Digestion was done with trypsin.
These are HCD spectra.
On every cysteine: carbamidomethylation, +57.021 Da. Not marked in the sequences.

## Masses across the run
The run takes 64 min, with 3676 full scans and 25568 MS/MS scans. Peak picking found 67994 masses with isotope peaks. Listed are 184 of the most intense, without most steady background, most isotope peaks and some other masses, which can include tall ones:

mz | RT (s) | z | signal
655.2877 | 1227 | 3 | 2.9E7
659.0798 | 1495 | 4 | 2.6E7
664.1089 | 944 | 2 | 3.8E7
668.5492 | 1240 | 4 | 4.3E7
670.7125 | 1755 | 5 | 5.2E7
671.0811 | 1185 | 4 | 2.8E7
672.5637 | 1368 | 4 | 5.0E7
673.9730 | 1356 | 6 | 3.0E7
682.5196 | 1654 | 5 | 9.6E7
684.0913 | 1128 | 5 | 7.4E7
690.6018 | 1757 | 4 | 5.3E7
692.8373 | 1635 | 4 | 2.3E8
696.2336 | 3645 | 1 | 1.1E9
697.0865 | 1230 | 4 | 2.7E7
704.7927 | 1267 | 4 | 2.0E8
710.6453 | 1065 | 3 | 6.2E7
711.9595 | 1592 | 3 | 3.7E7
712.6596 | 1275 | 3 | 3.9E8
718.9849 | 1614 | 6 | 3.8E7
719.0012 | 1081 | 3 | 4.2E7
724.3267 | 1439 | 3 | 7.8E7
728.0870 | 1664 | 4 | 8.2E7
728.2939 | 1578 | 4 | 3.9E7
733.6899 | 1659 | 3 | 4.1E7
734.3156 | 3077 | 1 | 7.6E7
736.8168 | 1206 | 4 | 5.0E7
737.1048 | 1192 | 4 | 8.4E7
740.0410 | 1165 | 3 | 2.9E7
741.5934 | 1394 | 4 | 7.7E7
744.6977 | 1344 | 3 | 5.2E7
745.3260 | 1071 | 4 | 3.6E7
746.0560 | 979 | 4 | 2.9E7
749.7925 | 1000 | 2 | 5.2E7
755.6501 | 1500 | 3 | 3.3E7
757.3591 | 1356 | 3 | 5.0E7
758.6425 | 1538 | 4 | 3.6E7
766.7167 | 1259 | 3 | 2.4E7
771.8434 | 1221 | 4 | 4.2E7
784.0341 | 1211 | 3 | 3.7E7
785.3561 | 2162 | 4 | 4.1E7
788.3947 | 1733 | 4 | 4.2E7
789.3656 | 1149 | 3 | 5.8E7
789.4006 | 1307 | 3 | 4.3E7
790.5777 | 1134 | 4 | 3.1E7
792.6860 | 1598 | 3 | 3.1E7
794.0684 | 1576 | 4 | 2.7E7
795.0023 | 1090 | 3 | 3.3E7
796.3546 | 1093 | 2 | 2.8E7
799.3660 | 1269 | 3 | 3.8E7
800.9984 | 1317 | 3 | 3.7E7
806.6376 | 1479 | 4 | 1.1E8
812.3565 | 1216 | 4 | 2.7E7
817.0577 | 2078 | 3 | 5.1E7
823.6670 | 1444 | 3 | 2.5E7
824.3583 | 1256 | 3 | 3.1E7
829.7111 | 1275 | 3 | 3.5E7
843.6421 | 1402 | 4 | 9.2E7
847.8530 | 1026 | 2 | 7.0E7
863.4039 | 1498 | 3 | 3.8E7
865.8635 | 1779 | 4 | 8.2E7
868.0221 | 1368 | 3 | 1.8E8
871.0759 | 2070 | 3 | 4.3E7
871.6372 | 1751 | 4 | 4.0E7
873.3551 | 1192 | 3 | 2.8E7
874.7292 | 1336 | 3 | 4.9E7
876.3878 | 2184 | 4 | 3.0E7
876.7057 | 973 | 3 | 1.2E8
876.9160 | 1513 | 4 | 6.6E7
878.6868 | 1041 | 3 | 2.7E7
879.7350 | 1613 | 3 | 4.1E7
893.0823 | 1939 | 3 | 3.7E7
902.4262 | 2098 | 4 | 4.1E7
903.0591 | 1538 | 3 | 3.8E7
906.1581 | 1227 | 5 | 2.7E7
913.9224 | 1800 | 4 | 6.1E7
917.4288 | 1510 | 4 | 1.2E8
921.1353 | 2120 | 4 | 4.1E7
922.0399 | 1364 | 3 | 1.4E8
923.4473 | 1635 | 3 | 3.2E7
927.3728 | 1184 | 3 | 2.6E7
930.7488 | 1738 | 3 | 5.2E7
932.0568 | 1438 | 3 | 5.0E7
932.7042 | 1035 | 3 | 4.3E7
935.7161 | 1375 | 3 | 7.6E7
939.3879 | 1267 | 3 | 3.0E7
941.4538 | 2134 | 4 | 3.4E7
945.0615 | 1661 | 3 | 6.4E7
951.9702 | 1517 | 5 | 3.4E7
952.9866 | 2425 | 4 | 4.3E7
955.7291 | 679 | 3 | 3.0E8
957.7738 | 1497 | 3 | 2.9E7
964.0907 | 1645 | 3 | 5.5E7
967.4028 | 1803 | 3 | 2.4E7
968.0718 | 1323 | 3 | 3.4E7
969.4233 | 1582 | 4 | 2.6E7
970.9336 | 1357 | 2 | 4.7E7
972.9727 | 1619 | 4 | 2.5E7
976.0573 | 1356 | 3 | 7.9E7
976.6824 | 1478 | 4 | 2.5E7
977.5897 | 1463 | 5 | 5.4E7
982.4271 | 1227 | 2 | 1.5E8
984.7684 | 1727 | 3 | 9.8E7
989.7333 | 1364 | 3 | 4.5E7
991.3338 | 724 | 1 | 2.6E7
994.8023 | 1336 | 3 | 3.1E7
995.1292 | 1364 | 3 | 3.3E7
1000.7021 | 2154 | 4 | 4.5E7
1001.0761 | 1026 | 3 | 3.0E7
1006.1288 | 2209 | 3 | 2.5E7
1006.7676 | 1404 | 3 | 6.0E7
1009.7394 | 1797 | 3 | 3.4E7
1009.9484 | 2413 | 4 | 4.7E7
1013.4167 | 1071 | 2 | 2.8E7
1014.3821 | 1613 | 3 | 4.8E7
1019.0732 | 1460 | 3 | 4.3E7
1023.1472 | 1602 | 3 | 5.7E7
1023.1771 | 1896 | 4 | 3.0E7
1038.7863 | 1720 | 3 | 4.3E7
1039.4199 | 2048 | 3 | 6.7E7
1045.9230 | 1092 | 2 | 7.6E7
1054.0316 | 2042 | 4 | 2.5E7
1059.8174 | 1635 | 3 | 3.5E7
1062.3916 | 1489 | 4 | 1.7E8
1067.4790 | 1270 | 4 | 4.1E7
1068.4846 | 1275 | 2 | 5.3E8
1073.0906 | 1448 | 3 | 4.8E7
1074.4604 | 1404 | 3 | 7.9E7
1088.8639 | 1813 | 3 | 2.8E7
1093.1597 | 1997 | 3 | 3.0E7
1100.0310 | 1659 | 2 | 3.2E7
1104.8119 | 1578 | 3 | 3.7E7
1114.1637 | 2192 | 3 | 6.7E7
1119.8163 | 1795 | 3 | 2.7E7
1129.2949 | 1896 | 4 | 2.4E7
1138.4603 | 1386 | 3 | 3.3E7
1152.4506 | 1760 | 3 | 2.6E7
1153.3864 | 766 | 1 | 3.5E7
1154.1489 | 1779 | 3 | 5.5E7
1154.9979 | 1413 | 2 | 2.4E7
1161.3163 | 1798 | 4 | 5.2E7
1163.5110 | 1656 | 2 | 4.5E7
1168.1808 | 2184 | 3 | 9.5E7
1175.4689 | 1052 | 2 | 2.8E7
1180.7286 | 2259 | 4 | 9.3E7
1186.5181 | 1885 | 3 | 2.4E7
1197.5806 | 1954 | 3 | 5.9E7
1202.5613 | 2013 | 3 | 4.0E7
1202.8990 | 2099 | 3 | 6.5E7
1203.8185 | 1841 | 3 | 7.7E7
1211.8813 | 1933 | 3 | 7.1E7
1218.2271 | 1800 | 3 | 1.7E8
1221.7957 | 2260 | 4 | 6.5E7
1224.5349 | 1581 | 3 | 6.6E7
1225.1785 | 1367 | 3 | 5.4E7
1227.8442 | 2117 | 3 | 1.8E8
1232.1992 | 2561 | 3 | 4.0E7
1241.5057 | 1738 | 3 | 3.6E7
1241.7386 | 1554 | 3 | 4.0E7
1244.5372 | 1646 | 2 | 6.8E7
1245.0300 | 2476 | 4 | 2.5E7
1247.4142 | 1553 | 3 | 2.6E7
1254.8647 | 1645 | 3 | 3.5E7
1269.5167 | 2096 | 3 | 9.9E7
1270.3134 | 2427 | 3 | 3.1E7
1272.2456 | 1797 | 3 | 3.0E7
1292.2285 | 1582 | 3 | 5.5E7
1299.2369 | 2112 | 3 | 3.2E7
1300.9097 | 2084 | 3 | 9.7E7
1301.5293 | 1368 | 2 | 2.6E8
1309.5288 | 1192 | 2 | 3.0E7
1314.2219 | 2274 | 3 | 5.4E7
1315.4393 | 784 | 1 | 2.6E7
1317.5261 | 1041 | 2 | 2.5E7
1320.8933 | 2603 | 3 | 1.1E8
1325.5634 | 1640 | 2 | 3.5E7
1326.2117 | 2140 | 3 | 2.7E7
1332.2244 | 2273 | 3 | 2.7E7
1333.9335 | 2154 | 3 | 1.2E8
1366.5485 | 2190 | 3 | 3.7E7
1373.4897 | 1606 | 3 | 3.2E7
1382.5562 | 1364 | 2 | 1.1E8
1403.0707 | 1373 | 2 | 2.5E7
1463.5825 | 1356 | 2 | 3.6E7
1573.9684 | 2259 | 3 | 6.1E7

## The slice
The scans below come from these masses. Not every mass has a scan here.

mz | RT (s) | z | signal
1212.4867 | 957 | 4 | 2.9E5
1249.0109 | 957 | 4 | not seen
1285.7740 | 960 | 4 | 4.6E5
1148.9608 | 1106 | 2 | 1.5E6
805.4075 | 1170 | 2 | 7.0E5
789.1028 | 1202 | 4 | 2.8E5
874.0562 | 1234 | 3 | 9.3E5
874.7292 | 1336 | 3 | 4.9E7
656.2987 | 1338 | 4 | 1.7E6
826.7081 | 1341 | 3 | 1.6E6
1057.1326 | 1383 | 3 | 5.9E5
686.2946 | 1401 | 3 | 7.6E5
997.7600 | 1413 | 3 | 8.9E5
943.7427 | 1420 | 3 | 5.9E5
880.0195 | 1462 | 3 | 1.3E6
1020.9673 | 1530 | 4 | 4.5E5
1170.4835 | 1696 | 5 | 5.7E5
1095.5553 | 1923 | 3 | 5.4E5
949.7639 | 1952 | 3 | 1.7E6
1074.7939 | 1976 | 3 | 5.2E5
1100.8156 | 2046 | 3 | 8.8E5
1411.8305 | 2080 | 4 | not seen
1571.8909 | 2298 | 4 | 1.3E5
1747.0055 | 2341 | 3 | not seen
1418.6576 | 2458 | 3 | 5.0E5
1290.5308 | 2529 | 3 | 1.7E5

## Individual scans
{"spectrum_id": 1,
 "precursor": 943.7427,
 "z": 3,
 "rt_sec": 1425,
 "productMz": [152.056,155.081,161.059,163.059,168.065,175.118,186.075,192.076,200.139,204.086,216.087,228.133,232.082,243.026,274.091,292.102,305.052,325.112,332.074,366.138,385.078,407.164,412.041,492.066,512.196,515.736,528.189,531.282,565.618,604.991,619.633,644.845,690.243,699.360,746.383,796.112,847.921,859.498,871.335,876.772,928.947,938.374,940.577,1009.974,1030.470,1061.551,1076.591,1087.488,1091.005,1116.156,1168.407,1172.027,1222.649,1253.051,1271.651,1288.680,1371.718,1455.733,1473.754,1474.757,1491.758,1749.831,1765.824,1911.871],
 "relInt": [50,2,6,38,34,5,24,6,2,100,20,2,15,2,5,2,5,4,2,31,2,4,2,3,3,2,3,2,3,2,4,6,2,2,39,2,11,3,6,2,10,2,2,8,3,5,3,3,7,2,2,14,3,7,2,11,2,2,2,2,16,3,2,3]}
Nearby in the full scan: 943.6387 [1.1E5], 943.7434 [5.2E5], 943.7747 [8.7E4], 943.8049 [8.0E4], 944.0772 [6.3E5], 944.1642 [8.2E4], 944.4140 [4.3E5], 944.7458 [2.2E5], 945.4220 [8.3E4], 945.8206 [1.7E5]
Marked peaks:
y1 175.118
y7 859.498
y9 1061.551
y9++ 531.282
b2 228.133
a2 200.139
ox HexNAc-2H2O 168.065
ox HexNAc-H2O 186.075
ox HexNAc 204.086
ox HexHexNAc 366.138
ox Hex2HexNAc 528.189
Y2+++ 565.618
Y3+++ 619.633
Y0++ 644.845
Y1++ 746.383
Y2++ 847.921
Y3++ 928.947
Y4++ 1009.974
Y5++ 1091.005
Y0 1288.680
Y1 1491.758
Hits:
1) NISDISENLKR with an N-glycan of about 1541 Da, composition not settled: probable, 90%

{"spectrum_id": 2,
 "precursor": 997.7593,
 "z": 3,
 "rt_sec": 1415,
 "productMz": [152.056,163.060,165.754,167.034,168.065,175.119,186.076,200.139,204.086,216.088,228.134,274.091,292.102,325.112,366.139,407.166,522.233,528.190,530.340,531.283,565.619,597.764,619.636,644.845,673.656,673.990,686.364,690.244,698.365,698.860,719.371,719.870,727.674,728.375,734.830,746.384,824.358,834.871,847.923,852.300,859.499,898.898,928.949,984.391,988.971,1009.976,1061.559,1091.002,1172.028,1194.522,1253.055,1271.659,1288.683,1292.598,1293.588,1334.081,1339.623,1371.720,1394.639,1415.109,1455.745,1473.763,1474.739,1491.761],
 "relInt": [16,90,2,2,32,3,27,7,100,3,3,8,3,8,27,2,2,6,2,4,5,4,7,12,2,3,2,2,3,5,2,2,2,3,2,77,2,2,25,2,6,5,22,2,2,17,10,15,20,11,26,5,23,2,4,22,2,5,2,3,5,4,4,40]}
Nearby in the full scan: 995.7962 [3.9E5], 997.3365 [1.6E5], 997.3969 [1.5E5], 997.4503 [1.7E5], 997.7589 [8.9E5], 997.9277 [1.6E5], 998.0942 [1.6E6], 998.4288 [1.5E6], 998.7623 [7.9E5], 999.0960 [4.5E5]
Marked peaks:
y1 175.119
y4 530.340
y7 859.499
y9 1061.559
y9++ 531.283
b2 228.134
a2 200.139
ox HexNAc-2H2O 168.065
ox HexNAc-H2O 186.076
ox HexNAc 204.086
ox HexHexNAc 366.139
ox Hex2HexNAc 528.190
Y2+++ 565.619
Y3+++ 619.636
Y0++ 644.845
Y4+++ 673.656
Y5+++ 727.674
Y1++ 746.384
Y2++ 847.923
Y3++ 928.949
Y4++ 1009.976
Y5++ 1091.002
Y0 1288.683
Y1 1491.761
Y4+++ iso1 673.990
Hits:
1) NISDISENLKR, glycosylated (about 1703 Da of glycan, composition uncertain): probable, 90%

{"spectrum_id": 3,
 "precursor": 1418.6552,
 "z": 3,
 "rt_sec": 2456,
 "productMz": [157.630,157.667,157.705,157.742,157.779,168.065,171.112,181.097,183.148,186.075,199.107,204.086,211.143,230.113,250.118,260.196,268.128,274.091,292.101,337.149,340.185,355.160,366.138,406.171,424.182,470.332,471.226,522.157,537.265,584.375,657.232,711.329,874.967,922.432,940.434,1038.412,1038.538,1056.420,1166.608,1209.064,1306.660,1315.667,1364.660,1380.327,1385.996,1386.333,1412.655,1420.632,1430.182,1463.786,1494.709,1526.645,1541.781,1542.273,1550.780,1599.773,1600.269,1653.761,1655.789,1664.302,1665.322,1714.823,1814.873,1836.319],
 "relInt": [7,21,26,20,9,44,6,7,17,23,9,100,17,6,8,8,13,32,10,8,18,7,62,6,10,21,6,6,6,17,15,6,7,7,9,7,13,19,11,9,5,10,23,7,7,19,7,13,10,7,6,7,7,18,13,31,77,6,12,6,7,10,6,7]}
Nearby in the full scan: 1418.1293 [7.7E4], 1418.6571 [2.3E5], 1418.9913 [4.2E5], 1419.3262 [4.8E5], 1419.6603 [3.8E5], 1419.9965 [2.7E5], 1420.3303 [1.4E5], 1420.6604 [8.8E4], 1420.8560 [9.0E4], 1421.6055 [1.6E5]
Marked peaks:
y2 260.196
y4 470.332
y5 584.375
y11 1166.608
y14 1463.786
y16++ 874.967
y19++ 1038.538
y22++ 1209.064
y25++ 1364.660
y26++ 1430.182
y27++ 1494.709
y29++ 1599.773
b10 1056.420
b14 1526.645
y25-H3PO4++ 1315.667
y29-H3PO4++ 1550.780
y31-H3PO4++ 1665.322
b5-H2O 522.157
b10-H2O 1038.412
p-H3PO4+++ 1385.996
p-H2O+++ 1412.655
int. PIE 340.185
int. PIEM 471.226
p-H3PO4+++ iso1 1386.333
y29++ iso1 1600.269
Hits:
1) SSS(ph)PTSSLTQPIEMPTLSSS(ph)PTEERPTVGPGQQDNPLLK: outside chance, 30%
2) SSS(ph)PTSSLTQPIEMPTLS(ph)SSPTEERPTVGPGQQDNPLLK: outside chance, 10%
3) S(ph)SSPTSSLTQPIEMPTLSSS(ph)PTEERPTVGPGQQDNPLLK: outside chance, 10%
4) SSS(ph)PTSSLTQPIEMPTLSS(ph)SPTEERPTVGPGQQDNPLLK: outside chance, 10%
5) other: uncertain, 40%
The fragments leave the site open.

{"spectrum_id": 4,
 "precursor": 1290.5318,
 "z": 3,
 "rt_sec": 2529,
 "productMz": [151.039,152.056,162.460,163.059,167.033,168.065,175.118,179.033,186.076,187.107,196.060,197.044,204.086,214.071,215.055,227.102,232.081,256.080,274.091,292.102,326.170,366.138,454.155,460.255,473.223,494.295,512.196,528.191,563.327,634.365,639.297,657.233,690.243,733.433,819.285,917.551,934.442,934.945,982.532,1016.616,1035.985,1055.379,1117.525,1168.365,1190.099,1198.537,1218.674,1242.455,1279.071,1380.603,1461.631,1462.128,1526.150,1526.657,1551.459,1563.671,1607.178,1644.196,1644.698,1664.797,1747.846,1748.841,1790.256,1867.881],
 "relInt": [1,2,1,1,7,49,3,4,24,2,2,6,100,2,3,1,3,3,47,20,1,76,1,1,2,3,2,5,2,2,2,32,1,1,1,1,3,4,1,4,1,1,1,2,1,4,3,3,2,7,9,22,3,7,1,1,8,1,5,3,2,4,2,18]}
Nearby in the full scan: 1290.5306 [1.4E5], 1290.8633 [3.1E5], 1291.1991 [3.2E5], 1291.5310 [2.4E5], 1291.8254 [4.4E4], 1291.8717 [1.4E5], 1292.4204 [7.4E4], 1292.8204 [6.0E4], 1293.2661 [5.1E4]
Marked peaks:
y1 175.118
y5 563.327
y6 634.365
y7 733.433
y9 917.551
y10 1016.616
y12 1218.674
ox HexNAc-2H2O 168.065
ox HexNAc-H2O 186.076
ox HexNAc 204.086
ox NeuAc-H2O 274.091
ox NeuAc 292.102
ox HexHexNAc 366.138
ox Hex2HexNAc 528.191
ox HexHexNAcNeuAc 657.233
Y1++ 934.442
Y2++ 1035.985
Y5++ 1279.071
Y0 1664.797
Y1 1867.881
Y1++ iso1 934.945
Hits:
1) GCNDSDVLAVAGFALR with an N-glycan of about 2205 Da, composition not settled: probable, 90%

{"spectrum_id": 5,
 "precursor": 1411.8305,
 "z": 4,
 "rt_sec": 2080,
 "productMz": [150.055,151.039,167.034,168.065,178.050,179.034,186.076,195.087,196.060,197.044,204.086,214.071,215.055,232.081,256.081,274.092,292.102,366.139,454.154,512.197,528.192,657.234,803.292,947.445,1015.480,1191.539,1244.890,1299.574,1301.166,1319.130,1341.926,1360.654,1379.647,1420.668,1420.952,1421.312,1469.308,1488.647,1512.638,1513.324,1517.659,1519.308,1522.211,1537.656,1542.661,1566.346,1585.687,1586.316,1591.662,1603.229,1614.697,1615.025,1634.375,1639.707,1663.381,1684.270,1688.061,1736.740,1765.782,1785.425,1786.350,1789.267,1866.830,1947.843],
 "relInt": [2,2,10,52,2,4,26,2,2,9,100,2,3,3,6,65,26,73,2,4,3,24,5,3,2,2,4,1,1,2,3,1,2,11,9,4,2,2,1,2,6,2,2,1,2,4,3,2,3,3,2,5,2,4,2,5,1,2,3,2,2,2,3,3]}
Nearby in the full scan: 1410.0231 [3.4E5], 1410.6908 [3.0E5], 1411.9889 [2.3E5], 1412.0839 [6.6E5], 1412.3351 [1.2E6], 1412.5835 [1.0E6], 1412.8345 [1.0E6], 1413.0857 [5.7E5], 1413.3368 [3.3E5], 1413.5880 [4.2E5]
Marked peaks: none
Hits: no reliable match

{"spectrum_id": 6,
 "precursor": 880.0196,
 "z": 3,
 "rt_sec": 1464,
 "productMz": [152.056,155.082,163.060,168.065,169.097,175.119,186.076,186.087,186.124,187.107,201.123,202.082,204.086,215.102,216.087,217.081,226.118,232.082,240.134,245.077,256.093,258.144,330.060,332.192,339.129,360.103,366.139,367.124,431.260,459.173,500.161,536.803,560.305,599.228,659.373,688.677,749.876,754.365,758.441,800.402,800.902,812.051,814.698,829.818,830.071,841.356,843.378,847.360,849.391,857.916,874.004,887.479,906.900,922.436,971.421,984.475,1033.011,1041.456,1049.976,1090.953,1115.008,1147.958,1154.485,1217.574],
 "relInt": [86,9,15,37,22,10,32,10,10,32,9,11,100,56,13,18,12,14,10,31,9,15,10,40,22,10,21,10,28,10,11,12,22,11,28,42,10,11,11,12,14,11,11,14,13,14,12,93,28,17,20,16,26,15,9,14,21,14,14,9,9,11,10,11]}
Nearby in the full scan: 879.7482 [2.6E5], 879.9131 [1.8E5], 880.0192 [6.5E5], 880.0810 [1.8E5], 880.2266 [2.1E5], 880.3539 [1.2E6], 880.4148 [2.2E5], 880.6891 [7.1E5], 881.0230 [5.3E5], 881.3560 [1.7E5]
Marked peaks:
y3 332.192
y4 431.260
y5 560.305
y6 659.373
y7 758.441
y8 887.479
y10++ 536.803
y15++ 849.391
y16++ 906.900
y17++ 971.421
y20++ 1147.958
b2 215.102
b4 459.173
y2-NH3 258.144
y14-H3PO4++ 749.876
y15-H3PO4++ 800.402
y16-H3PO4++ 857.916
y17-H3PO4++ 922.436
y19-H3PO4++ 1041.456
b6-H3PO4 599.228
a2 187.107
p-H3PO4+++ 847.360
int. GQ 186.087
int. GK 186.124
int. DT 217.081
int. DE 245.077
int. DED 360.103
y15-H3PO4++ iso1 800.902
Hits:
1) VDEDS(ph)AEDTQS(ph)NDGKEVVEVGQK: probable, 90%
2) VDEDS(ph)AEDT(ph)QSNDGKEVVEVGQK: outside chance, 10%
The fragments leave the site open.

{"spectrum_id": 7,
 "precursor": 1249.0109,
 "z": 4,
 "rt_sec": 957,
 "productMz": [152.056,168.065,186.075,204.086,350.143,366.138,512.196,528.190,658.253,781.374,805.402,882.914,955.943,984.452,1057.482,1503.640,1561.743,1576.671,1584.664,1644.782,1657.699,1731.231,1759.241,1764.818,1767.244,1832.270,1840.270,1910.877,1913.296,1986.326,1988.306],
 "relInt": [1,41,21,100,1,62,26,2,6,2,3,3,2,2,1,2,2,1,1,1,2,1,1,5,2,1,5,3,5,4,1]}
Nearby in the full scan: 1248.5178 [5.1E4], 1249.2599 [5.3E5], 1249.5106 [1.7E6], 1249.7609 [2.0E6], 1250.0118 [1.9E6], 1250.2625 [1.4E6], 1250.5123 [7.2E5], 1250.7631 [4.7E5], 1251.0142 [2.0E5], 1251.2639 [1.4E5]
Marked peaks: none
Hits: no reliable match

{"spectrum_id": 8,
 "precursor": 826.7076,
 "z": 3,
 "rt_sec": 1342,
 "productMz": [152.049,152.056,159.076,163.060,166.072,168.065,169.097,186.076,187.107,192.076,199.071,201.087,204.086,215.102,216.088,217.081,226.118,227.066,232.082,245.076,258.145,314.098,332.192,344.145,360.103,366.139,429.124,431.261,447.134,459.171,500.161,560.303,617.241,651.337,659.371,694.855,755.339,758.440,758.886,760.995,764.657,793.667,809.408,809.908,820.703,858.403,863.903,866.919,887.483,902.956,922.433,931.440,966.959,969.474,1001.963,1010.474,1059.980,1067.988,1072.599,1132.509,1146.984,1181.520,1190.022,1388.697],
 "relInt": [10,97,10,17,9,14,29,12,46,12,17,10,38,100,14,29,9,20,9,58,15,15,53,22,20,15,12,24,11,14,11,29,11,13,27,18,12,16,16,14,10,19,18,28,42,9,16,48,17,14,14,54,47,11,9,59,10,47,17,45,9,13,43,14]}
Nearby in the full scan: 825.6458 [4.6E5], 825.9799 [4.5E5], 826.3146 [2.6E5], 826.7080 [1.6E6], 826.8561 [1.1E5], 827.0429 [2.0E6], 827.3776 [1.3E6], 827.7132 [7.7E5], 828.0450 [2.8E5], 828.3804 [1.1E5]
Against scan 6, the neutral mass is about 159.94 Da lighter. Shared peaks include that scan's b2, b4, y3, y4, y5, y6, y7 and y8. Moved by the same mass, divided by the ion's charge: that scan's y20++ to 1067.988.
Marked peaks:
y3 332.192
y4 431.261
y5 560.303
y6 659.371
y7 758.440
y8 887.483
y10 1072.599
y12++ 651.337
y13 1388.697
y13++ 694.855
y14++ 758.886
y15++ 809.408
y16++ 866.919
y17++ 931.440
y18++ 966.959
y19++ 1010.474
y20++ 1067.988
y21++ 1132.509
y21+++ 755.339
y22++ 1190.022
b2 215.102
b3 344.145
b4 459.171
b6 617.241
y2-NH3 258.145
y16-NH3++ 858.403
y17-H2O++ 922.433
y19-NH3++ 1001.963
y22-NH3++ 1181.520
a2 187.107
p-H2O+++ 820.703
int. SA 159.076
int. DT-H2O 199.071
int. AE 201.087
int. DT 217.081
int. DE-H2O 227.066
int. DE 245.076
int. DED 360.103
int. DEDS 447.134
y15++ iso1 809.908
Hits:
1) VDEDSAEDTQSNDGKEVVEVGQK: secure, 99%

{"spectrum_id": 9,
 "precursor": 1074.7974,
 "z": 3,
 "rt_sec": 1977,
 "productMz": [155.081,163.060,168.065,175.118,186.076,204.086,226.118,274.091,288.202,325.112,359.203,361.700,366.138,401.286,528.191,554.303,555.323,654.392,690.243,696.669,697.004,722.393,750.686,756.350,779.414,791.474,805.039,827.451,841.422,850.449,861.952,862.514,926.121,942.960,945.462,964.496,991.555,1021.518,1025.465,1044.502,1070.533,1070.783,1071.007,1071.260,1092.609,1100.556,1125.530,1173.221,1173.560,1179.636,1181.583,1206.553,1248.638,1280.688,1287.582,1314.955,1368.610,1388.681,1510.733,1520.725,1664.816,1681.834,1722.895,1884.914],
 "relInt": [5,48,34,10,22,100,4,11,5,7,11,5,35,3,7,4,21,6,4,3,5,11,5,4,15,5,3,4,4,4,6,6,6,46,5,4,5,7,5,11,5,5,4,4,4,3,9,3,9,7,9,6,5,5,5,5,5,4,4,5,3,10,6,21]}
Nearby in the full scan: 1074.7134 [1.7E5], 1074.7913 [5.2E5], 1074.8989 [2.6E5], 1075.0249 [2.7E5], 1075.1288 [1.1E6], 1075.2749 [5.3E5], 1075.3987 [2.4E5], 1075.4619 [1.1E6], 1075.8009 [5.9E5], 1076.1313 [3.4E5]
Marked peaks:
y1 175.118
y2 288.202
y3 401.286
y6 791.474
y7 862.514
y8 991.555
y9 1092.609
y10 1179.636
y11 1280.688
b2-H2O 155.081
ox HexNAc-2H2O 168.065
ox HexNAc-H2O 186.076
ox HexNAc 204.086
ox HexHexNAc 366.138
ox Hex2HexNAc 528.191
Y2+++ 696.669
Y3+++ 750.686
Y0++ 841.422
Y1++ 942.960
Y2++ 1044.502
Y3++ 1125.530
Y4++ 1206.553
Y5++ 1287.582
Y0 1681.834
Y1 1884.914
Y2+++ iso1 697.004
Hits:
1) TANDTSTEAYNLLLR with an N-glycan of about 1541 Da, composition not settled: probable, 90%

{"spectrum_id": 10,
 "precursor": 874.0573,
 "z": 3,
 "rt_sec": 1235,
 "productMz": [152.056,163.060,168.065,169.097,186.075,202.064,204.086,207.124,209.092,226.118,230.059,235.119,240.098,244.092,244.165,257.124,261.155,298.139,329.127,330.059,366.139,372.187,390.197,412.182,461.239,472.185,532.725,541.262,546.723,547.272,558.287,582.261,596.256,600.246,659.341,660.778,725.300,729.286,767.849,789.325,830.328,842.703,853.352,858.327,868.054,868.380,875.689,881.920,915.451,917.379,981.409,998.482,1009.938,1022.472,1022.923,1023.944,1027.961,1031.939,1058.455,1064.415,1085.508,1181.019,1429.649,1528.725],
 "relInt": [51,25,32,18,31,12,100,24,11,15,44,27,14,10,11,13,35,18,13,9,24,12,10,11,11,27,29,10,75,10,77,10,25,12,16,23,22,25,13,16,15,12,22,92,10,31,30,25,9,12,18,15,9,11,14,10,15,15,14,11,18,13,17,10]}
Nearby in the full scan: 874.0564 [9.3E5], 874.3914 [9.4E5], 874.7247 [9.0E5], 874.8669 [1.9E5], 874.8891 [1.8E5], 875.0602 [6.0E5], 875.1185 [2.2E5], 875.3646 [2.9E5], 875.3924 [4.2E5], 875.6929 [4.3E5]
Marked peaks:
y2 261.155
y3 390.197
y4 461.239
y5 558.287
y8 915.451
y12 1429.649
y13 1528.725
y15++ 881.920
b4 472.185
b5 600.246
b6 729.286
b7 858.327
b9++ 546.723
b10++ 596.256
b11++ 660.778
b12++ 725.300
b13++ 789.325
b14++ 853.352
b15++ 917.379
b16++ 981.409
b17++ 1031.939
y3-H2O 372.187
y5-NH3 541.262
a7 830.328
p-H2O+++ 868.054
p-NH3+++ 868.380
int. PA 169.097
int. PH-CO 207.124
int. PH 235.119
int. EN 244.092
int. QQ 257.124
int. PAE 298.139
int. PAEN 412.182
Hits:
1) M(ox)QVD(-h2o)QEEPHVEEQQQQTPAENK: favoured, 80%
2) other: outside chance, 20%

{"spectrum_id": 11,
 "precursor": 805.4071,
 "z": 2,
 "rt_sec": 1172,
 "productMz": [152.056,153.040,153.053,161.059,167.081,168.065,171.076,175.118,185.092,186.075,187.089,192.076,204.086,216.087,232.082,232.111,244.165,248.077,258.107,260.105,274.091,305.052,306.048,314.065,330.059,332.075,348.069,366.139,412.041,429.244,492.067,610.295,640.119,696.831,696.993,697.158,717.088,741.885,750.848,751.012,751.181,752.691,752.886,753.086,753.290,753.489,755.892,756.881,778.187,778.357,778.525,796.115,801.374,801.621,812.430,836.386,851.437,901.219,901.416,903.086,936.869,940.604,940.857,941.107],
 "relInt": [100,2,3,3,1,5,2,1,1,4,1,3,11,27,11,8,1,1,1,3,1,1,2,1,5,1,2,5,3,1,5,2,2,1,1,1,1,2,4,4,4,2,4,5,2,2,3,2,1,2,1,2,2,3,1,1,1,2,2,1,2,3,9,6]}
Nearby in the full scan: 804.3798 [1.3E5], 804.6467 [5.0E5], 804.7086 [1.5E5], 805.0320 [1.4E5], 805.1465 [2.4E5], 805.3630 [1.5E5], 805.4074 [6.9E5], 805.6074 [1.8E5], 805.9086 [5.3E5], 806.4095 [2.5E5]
Marked peaks:
y4 429.244
y15++ 756.881
b14++ 696.831
Hits:
1) PPPHGDLGAPQNPNAK: uncertain, 45%
2) GGSRATYTQATQNVR: outside chance, 5%
3) other: uncertain, 50%
The fragments do not clearly separate these candidates.

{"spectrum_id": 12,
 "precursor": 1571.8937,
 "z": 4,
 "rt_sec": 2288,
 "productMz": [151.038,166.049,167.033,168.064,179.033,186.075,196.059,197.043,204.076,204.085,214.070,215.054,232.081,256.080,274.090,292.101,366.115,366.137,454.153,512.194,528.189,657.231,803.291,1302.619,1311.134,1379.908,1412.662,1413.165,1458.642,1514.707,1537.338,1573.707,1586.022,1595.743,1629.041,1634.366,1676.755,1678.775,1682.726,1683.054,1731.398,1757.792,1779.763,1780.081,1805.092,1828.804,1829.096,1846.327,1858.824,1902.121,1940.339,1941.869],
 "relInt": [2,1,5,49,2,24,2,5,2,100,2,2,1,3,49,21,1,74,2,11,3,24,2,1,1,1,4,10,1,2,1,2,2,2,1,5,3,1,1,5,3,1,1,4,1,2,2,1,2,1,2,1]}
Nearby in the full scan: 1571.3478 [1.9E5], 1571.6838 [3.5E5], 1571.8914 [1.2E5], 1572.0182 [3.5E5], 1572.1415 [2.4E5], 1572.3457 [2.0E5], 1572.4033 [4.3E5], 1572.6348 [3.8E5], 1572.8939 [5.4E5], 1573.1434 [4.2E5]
Marked peaks: none
Hits: unidentified

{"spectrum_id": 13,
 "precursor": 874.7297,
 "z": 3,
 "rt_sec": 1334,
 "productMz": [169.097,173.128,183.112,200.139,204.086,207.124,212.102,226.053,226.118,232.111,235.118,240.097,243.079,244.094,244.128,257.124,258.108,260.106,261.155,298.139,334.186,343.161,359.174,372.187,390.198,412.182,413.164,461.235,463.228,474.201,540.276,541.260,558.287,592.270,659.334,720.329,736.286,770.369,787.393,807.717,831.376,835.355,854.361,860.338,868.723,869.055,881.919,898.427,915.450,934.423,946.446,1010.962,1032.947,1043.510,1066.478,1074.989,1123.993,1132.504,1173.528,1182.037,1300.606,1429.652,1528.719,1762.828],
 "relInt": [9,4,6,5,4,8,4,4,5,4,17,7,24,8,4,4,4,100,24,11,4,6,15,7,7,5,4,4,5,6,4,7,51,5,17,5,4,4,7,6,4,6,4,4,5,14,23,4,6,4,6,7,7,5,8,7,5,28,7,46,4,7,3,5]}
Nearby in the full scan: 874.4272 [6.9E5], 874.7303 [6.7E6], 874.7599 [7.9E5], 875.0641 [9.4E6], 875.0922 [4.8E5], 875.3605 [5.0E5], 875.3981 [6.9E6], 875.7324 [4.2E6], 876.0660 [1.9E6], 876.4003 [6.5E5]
Marked peaks:
y2 261.155
y3 390.198
y4 461.235
y5 558.287
y6 659.334
y7 787.393
y8 915.450
y9 1043.510
y11 1300.606
y12 1429.652
y13 1528.719
y15 1762.828
y15++ 881.919
y16++ 946.446
y17++ 1010.962
y18++ 1074.989
y19++ 1132.504
y20++ 1182.037
b2 260.106
b3 359.174
b4 474.201
b7 860.338
b14++ 854.361
b17++ 1032.947
y2-NH3 244.128
y3-H2O 372.187
y5-H2O 540.276
y5-NH3 541.260
y7-NH3 770.369
y8-NH3 898.427
y18-NH3++ 1066.478
y19-NH3++ 1123.993
y20-NH3++ 1173.528
b2-NH3 243.079
a2 232.111
p-H2O+++ 868.723
p-NH3+++ 869.055
int. PA 169.097
int. PH-CO 207.124
int. PH 235.118
int. QE-H2O 240.097
int. DQ 244.094
int. QQ 257.124
int. QE 258.108
int. PAE 298.139
int. PHV 334.186
int. QVD 343.161
int. PAEN 412.182
int. EPHV 463.228
int. PHVEE 592.270
int. PHVEEQ 720.329
Hits:
1) MQVDQEEPHVEEQQQQTPAENK: secure, 99%

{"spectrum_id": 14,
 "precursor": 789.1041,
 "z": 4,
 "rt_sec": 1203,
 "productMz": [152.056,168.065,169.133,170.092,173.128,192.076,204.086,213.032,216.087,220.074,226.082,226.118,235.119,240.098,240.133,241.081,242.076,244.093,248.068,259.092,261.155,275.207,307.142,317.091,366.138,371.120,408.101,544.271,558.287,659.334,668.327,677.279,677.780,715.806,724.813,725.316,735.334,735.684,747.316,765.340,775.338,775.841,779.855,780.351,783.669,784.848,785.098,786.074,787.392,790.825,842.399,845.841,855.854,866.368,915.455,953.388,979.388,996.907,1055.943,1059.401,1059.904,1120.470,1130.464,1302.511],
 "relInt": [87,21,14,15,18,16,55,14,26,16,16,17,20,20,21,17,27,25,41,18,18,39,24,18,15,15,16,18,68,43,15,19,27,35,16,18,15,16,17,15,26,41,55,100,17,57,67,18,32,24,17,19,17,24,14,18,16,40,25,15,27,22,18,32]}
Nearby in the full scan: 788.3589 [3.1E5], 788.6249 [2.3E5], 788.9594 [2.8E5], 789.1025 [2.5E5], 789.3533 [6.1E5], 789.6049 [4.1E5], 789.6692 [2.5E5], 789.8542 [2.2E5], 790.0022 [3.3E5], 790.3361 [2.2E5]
Against scan 13, the neutral mass is about 531.22 Da heavier. Recurring here: scan 13's y2, y5, y6, y7 and y8.
Marked peaks:
y2 261.155
y5 558.287
y6 659.334
y7 787.392
y8 915.455
b2 259.092
b17++ 1055.943
b2-H2O 241.081
p-NH3++++ 784.848
p-NH3++++ iso1 785.098
Hits:
1) EEEKM(ox)QVDQEEPHVEEQQQQTPAENK: probable, 90%

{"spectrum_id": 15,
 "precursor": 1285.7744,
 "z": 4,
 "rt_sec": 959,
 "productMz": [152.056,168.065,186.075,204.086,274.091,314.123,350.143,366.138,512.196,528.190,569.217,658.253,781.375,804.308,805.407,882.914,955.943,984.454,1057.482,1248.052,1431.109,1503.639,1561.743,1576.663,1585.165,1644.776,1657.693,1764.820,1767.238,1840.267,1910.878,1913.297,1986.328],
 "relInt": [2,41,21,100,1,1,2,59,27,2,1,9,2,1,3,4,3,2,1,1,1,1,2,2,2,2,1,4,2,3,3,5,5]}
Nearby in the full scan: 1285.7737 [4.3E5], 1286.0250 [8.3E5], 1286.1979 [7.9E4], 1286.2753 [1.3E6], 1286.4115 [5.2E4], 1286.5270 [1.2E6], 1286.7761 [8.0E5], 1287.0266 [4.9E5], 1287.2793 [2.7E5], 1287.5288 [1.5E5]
Marked peaks: none
Hits: unassigned

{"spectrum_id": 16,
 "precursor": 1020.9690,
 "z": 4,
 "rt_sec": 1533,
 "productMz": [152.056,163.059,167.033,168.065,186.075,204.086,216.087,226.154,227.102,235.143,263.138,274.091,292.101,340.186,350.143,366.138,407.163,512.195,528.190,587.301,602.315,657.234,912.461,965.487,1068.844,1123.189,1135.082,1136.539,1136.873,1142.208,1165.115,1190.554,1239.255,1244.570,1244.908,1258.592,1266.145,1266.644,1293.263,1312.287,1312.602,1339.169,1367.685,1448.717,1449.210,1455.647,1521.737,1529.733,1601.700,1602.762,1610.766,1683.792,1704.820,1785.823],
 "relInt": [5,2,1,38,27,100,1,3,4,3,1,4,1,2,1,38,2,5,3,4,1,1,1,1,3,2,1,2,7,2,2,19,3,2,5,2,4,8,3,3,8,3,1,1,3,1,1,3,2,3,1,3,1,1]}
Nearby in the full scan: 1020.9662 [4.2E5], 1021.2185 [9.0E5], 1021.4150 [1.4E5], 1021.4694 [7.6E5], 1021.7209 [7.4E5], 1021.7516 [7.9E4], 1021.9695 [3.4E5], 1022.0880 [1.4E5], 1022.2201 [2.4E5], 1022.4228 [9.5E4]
Marked peaks: none
Hits: unassigned

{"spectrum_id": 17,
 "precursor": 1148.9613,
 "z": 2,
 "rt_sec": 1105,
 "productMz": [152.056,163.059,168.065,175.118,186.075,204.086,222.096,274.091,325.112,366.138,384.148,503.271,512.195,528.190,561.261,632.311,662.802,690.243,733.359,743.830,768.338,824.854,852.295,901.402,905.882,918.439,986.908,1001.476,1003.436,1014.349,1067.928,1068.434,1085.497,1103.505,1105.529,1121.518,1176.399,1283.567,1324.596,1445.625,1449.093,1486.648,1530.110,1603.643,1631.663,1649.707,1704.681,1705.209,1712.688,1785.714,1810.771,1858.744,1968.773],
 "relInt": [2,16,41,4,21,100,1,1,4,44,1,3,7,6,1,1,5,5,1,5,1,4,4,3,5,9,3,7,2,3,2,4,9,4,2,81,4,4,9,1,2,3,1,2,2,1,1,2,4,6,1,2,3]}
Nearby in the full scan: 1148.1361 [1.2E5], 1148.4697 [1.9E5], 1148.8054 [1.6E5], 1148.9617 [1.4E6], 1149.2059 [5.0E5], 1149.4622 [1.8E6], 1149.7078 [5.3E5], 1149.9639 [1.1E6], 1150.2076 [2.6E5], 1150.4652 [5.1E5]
Marked peaks:
y1 175.118
y4 503.271
y5 632.311
y6 733.359
ox HexNAc-2H2O 168.065
ox HexNAc-H2O 186.075
ox HexNAc 204.086
ox HexHexNAc 366.138
ox Hex2HexNAc 528.190
Y1++ 561.261
Y2++ 662.802
Y3++ 743.830
Y4++ 824.854
Y5++ 905.882
Y0 918.439
Y1 1121.518
Y2 1324.596
Y3 1486.648
Y5 1810.771
Hits:
1) NATEAAWR with an N-glycan of about 1378 Da, composition not settled: probable, 90%

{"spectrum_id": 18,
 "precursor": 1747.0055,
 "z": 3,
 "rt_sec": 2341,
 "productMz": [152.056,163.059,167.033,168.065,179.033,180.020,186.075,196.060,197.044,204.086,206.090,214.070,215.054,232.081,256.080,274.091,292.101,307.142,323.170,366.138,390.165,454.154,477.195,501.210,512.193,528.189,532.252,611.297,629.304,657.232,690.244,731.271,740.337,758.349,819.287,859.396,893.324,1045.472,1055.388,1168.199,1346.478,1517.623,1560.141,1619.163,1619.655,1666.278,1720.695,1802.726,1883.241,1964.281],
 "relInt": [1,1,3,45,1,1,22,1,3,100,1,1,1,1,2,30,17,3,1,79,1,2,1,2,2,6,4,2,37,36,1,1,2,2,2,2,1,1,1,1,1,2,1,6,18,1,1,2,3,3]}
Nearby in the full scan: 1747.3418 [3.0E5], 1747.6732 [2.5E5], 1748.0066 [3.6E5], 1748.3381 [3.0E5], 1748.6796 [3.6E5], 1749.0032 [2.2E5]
Marked peaks:
y2 307.142
y4 532.252
y5 629.304
y6 758.349
y7 859.396
y8 1045.472
b4 477.195
y6-H2O 740.337
ox HexNAc-2H2O 168.065
ox HexNAc-H2O 186.075
ox HexNAc 204.086
ox NeuAc-H2O 274.091
ox NeuAc 292.101
ox HexHexNAc 366.138
ox Hex2HexNAc 528.189
ox HexHexNAcNeuAc 657.232
Y0++ 1517.623
Y1++ 1619.163
Y2++ 1720.695
int. PPQ 323.170
int. PYE 390.165
Y1++ iso1 1619.655
Hits:
1) SPYEMFGDEEVM(ox)CLNGNWTEPPQCK carrying about 2205 Da of N-glycan of unsettled composition: probable, 90%

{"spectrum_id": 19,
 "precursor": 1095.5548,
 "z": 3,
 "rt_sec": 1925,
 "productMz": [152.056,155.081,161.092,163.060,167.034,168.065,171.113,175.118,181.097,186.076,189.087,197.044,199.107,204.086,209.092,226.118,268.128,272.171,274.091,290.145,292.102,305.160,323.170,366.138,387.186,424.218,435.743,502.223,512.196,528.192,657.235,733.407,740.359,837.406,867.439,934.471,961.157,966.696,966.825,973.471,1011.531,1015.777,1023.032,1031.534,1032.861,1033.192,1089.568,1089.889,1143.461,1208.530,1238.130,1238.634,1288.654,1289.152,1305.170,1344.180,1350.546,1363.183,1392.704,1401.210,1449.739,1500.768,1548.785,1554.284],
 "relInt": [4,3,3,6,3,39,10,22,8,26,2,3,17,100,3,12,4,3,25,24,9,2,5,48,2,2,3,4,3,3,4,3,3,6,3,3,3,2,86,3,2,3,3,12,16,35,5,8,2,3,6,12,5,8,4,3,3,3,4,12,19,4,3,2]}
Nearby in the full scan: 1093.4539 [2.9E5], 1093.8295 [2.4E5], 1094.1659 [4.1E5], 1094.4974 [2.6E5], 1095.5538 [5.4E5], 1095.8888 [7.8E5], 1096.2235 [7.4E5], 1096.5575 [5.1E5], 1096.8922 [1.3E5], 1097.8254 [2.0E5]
Marked peaks:
y1 175.118
y2 290.145
y4 502.223
y7++ 435.743
y13++ 733.407
y19++ 1031.534
y24++ 1238.130
y25++ 1288.654
y27++ 1401.210
y28++ 1449.739
y30++ 1548.785
y30+++ 1032.861
b2 189.087
b4 387.186
y26-NH3++ 1344.180
y27-NH3++ 1392.704
b3-H2O 268.128
a2 161.092
int. PPQ 323.170
int. TPPQ 424.218
y30+++ iso1 1033.192
y24++ iso1 1238.634
y25++ iso1 1289.152
Hits:
1) STPTPPQTGGGLEPQANGETPQVAVIVRPDDR: probable, 90%

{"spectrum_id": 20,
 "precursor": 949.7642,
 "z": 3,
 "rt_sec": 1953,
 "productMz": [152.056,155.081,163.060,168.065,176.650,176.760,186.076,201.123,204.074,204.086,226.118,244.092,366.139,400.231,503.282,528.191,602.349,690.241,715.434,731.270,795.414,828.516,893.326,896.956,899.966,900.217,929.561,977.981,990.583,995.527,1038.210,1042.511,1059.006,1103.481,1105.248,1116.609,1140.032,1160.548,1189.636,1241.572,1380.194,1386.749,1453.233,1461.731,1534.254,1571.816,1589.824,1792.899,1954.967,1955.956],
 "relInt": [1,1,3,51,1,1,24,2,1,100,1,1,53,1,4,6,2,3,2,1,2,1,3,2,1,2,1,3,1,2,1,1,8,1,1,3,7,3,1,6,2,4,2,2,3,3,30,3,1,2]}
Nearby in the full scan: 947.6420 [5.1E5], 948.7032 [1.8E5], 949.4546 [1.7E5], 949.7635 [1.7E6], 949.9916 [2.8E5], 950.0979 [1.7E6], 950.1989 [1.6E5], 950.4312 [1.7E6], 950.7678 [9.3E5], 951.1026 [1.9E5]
Marked peaks:
y4 503.282
y5 602.349
y6 715.434
y7 828.516
y8 929.561
a2 201.123
ox HexNAc-2H2O 168.065
ox HexNAc-H2O 186.076
ox HexNAc 204.086
ox HexHexNAc 366.139
ox Hex2HexNAc 528.191
Y1++ 795.414
Y2++ 896.956
Y3++ 977.981
Y4++ 1059.006
Y5++ 1140.032
Y0 1386.749
Y1 1589.824
Y2 1792.899
Y3 1954.967
int. NE 244.092
Y3 iso1 1955.956
Hits:
1) EVN(HexNAc4Hex4)DTLLVNELK: probable, 90%

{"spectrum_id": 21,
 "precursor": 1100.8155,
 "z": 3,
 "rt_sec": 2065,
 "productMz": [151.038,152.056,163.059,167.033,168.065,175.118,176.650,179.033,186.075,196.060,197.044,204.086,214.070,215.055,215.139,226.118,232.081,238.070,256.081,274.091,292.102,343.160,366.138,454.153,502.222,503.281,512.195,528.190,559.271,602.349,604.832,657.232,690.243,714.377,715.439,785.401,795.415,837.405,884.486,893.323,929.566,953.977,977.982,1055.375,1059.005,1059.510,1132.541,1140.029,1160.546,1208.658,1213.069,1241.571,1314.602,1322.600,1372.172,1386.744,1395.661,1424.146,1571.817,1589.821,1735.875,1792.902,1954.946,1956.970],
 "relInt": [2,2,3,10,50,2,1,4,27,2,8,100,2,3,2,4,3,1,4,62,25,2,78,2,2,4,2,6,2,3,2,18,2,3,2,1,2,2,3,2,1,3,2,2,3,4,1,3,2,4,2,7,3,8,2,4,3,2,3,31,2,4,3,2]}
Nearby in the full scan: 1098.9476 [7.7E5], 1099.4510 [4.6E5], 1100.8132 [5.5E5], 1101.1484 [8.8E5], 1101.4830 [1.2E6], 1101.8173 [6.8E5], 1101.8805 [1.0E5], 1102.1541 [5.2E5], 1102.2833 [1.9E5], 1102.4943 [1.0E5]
Marked peaks:
y4 503.281
y5 602.349
y6 715.439
y8 929.566
b3 343.160
b7 785.401
ox HexNAc-2H2O 168.065
ox HexNAc-H2O 186.075
ox HexNAc 204.086
ox NeuAc-H2O 274.091
ox NeuAc 292.102
ox HexHexNAc 366.138
ox Hex2HexNAc 528.190
ox HexHexNAcNeuAc 657.232
Y1++ 795.415
Y3++ 977.982
Y4++ 1059.005
Y5++ 1140.029
Y0 1386.744
Y1 1589.821
Y2 1792.902
Y3 1954.946
int. TL 215.139
Y4++ iso1 1059.510
Hits:
1) EVNDTLLVNELK, glycosylated (about 1914 Da of glycan, composition uncertain): probable, 90%

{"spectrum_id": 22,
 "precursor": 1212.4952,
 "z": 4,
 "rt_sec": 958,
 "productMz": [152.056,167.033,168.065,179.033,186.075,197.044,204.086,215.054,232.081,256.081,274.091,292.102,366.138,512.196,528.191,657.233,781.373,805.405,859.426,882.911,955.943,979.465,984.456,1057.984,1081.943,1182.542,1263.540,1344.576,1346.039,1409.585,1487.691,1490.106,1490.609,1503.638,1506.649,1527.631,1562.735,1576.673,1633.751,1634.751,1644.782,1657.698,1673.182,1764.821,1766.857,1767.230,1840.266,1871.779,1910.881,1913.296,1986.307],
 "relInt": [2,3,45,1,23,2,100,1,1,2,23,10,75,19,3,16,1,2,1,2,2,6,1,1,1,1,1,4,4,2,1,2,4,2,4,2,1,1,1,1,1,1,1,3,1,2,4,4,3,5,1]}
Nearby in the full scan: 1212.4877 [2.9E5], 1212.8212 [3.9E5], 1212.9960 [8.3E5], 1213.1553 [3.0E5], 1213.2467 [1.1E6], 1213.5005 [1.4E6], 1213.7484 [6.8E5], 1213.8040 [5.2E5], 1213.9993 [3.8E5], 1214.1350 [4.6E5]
Marked peaks: none
Hits: unknown

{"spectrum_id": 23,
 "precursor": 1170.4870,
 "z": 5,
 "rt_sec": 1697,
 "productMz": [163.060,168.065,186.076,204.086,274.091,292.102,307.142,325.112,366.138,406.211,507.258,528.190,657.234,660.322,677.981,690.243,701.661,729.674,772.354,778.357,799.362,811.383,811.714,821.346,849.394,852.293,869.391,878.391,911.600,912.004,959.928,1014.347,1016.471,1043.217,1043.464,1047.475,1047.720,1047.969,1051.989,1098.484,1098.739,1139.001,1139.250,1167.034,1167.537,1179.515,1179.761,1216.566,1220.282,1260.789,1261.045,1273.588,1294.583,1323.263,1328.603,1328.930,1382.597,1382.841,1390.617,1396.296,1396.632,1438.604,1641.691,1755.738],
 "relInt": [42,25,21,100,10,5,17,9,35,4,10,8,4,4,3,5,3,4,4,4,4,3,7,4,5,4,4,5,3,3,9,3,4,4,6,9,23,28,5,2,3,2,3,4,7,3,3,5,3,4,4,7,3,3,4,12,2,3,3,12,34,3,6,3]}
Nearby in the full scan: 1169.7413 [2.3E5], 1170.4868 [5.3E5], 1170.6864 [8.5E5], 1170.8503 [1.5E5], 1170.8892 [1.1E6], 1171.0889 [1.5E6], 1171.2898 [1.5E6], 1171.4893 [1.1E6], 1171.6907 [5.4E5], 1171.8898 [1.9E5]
Marked peaks:
y2 307.142
y3 406.211
y4 507.258
y12 1438.604
b5 660.322
b13++ 799.362
b15++ 878.391
b16++ 959.928
b17++ 1016.471
b17+++ 677.981
b18++ 1051.989
b18+++ 701.661
b20++ 1167.034
b20+++ 778.357
b21++ 1216.566
b21+++ 811.383
b22++ 1273.588
b22+++ 849.394
b15-H2O++ 869.391
ox HexNAc-2H2O 168.065
ox HexNAc-H2O 186.076
ox HexNAc 204.086
ox HexHexNAc 366.138
ox Hex2HexNAc 528.190
Y1++++ 1047.475
Y0+++ 1328.603
Y1+++ 1396.296
b21+++ iso1 811.714
Y1++++ iso1 1047.720
Y1++++ iso2 1047.969
b20++ iso1 1167.537
Y0+++ iso1 1328.930
Y1+++ iso1 1396.632
Hits:
1) RCSQKPVTHCVEDGTYLATEVNPADTCCNITVCK plus an N-glycan near 1865 Da; its composition is open: probable, 90%

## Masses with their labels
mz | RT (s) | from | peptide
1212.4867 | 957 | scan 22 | unlabelled
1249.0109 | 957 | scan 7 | unlabelled
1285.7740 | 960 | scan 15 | unlabelled
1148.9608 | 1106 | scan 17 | NATEAAWR with an N-glycan of about 1378 Da, composition not settled
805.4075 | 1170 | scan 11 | PPPHGDLGAPQNPNAK (only a guess)
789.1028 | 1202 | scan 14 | EEEKM(ox)QVDQEEPHVEEQQQQTPAENK
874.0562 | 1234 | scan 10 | M(ox)QVD(-h2o)QEEPHVEEQQQQTPAENK (uncertain)
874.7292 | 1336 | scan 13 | MQVDQEEPHVEEQQQQTPAENK
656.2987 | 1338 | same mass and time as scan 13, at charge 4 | MQVDQEEPHVEEQQQQTPAENK
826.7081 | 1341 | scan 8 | VDEDSAEDTQSNDGKEVVEVGQK
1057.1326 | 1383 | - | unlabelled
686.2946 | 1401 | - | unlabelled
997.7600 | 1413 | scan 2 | NISDISENLKR plus an N-glycan near 1703 Da; its composition is open
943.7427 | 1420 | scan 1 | NISDISENLKR plus an N-glycan near 1541 Da; its composition is open
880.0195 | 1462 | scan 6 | VDEDS(ph)AEDTQS(ph)NDGKEVVEVGQK (site uncertain)
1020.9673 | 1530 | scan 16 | unlabelled
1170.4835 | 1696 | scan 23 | RCSQKPVTHCVEDGTYLATEVNPADTCCNITVCK plus an N-glycan near 1865 Da; its composition is open
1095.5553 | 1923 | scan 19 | STPTPPQTGGGLEPQANGETPQVAVIVRPDDR
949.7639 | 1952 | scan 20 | EVN(HexNAc4Hex4)DTLLVNELK
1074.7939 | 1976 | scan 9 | TANDTSTEAYNLLLR plus an N-glycan near 1541 Da; its composition is open
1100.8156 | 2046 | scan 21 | EVNDTLLVNELK carrying about 1914 Da of N-glycan of unsettled composition
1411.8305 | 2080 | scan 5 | unlabelled
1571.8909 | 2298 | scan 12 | unlabelled
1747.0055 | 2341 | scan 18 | SPYEMFGDEEVM(ox)CLNGNWTEPPQCK plus an N-glycan near 2205 Da; its composition is open
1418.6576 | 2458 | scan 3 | SSS(ph)PTSSLTQPIEMPTLSSS(ph)PTEERPTVGPGQQDNPLLK (only a guess)
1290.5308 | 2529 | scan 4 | GCNDSDVLAVAGFALR with an N-glycan of about 2205 Da, composition not settled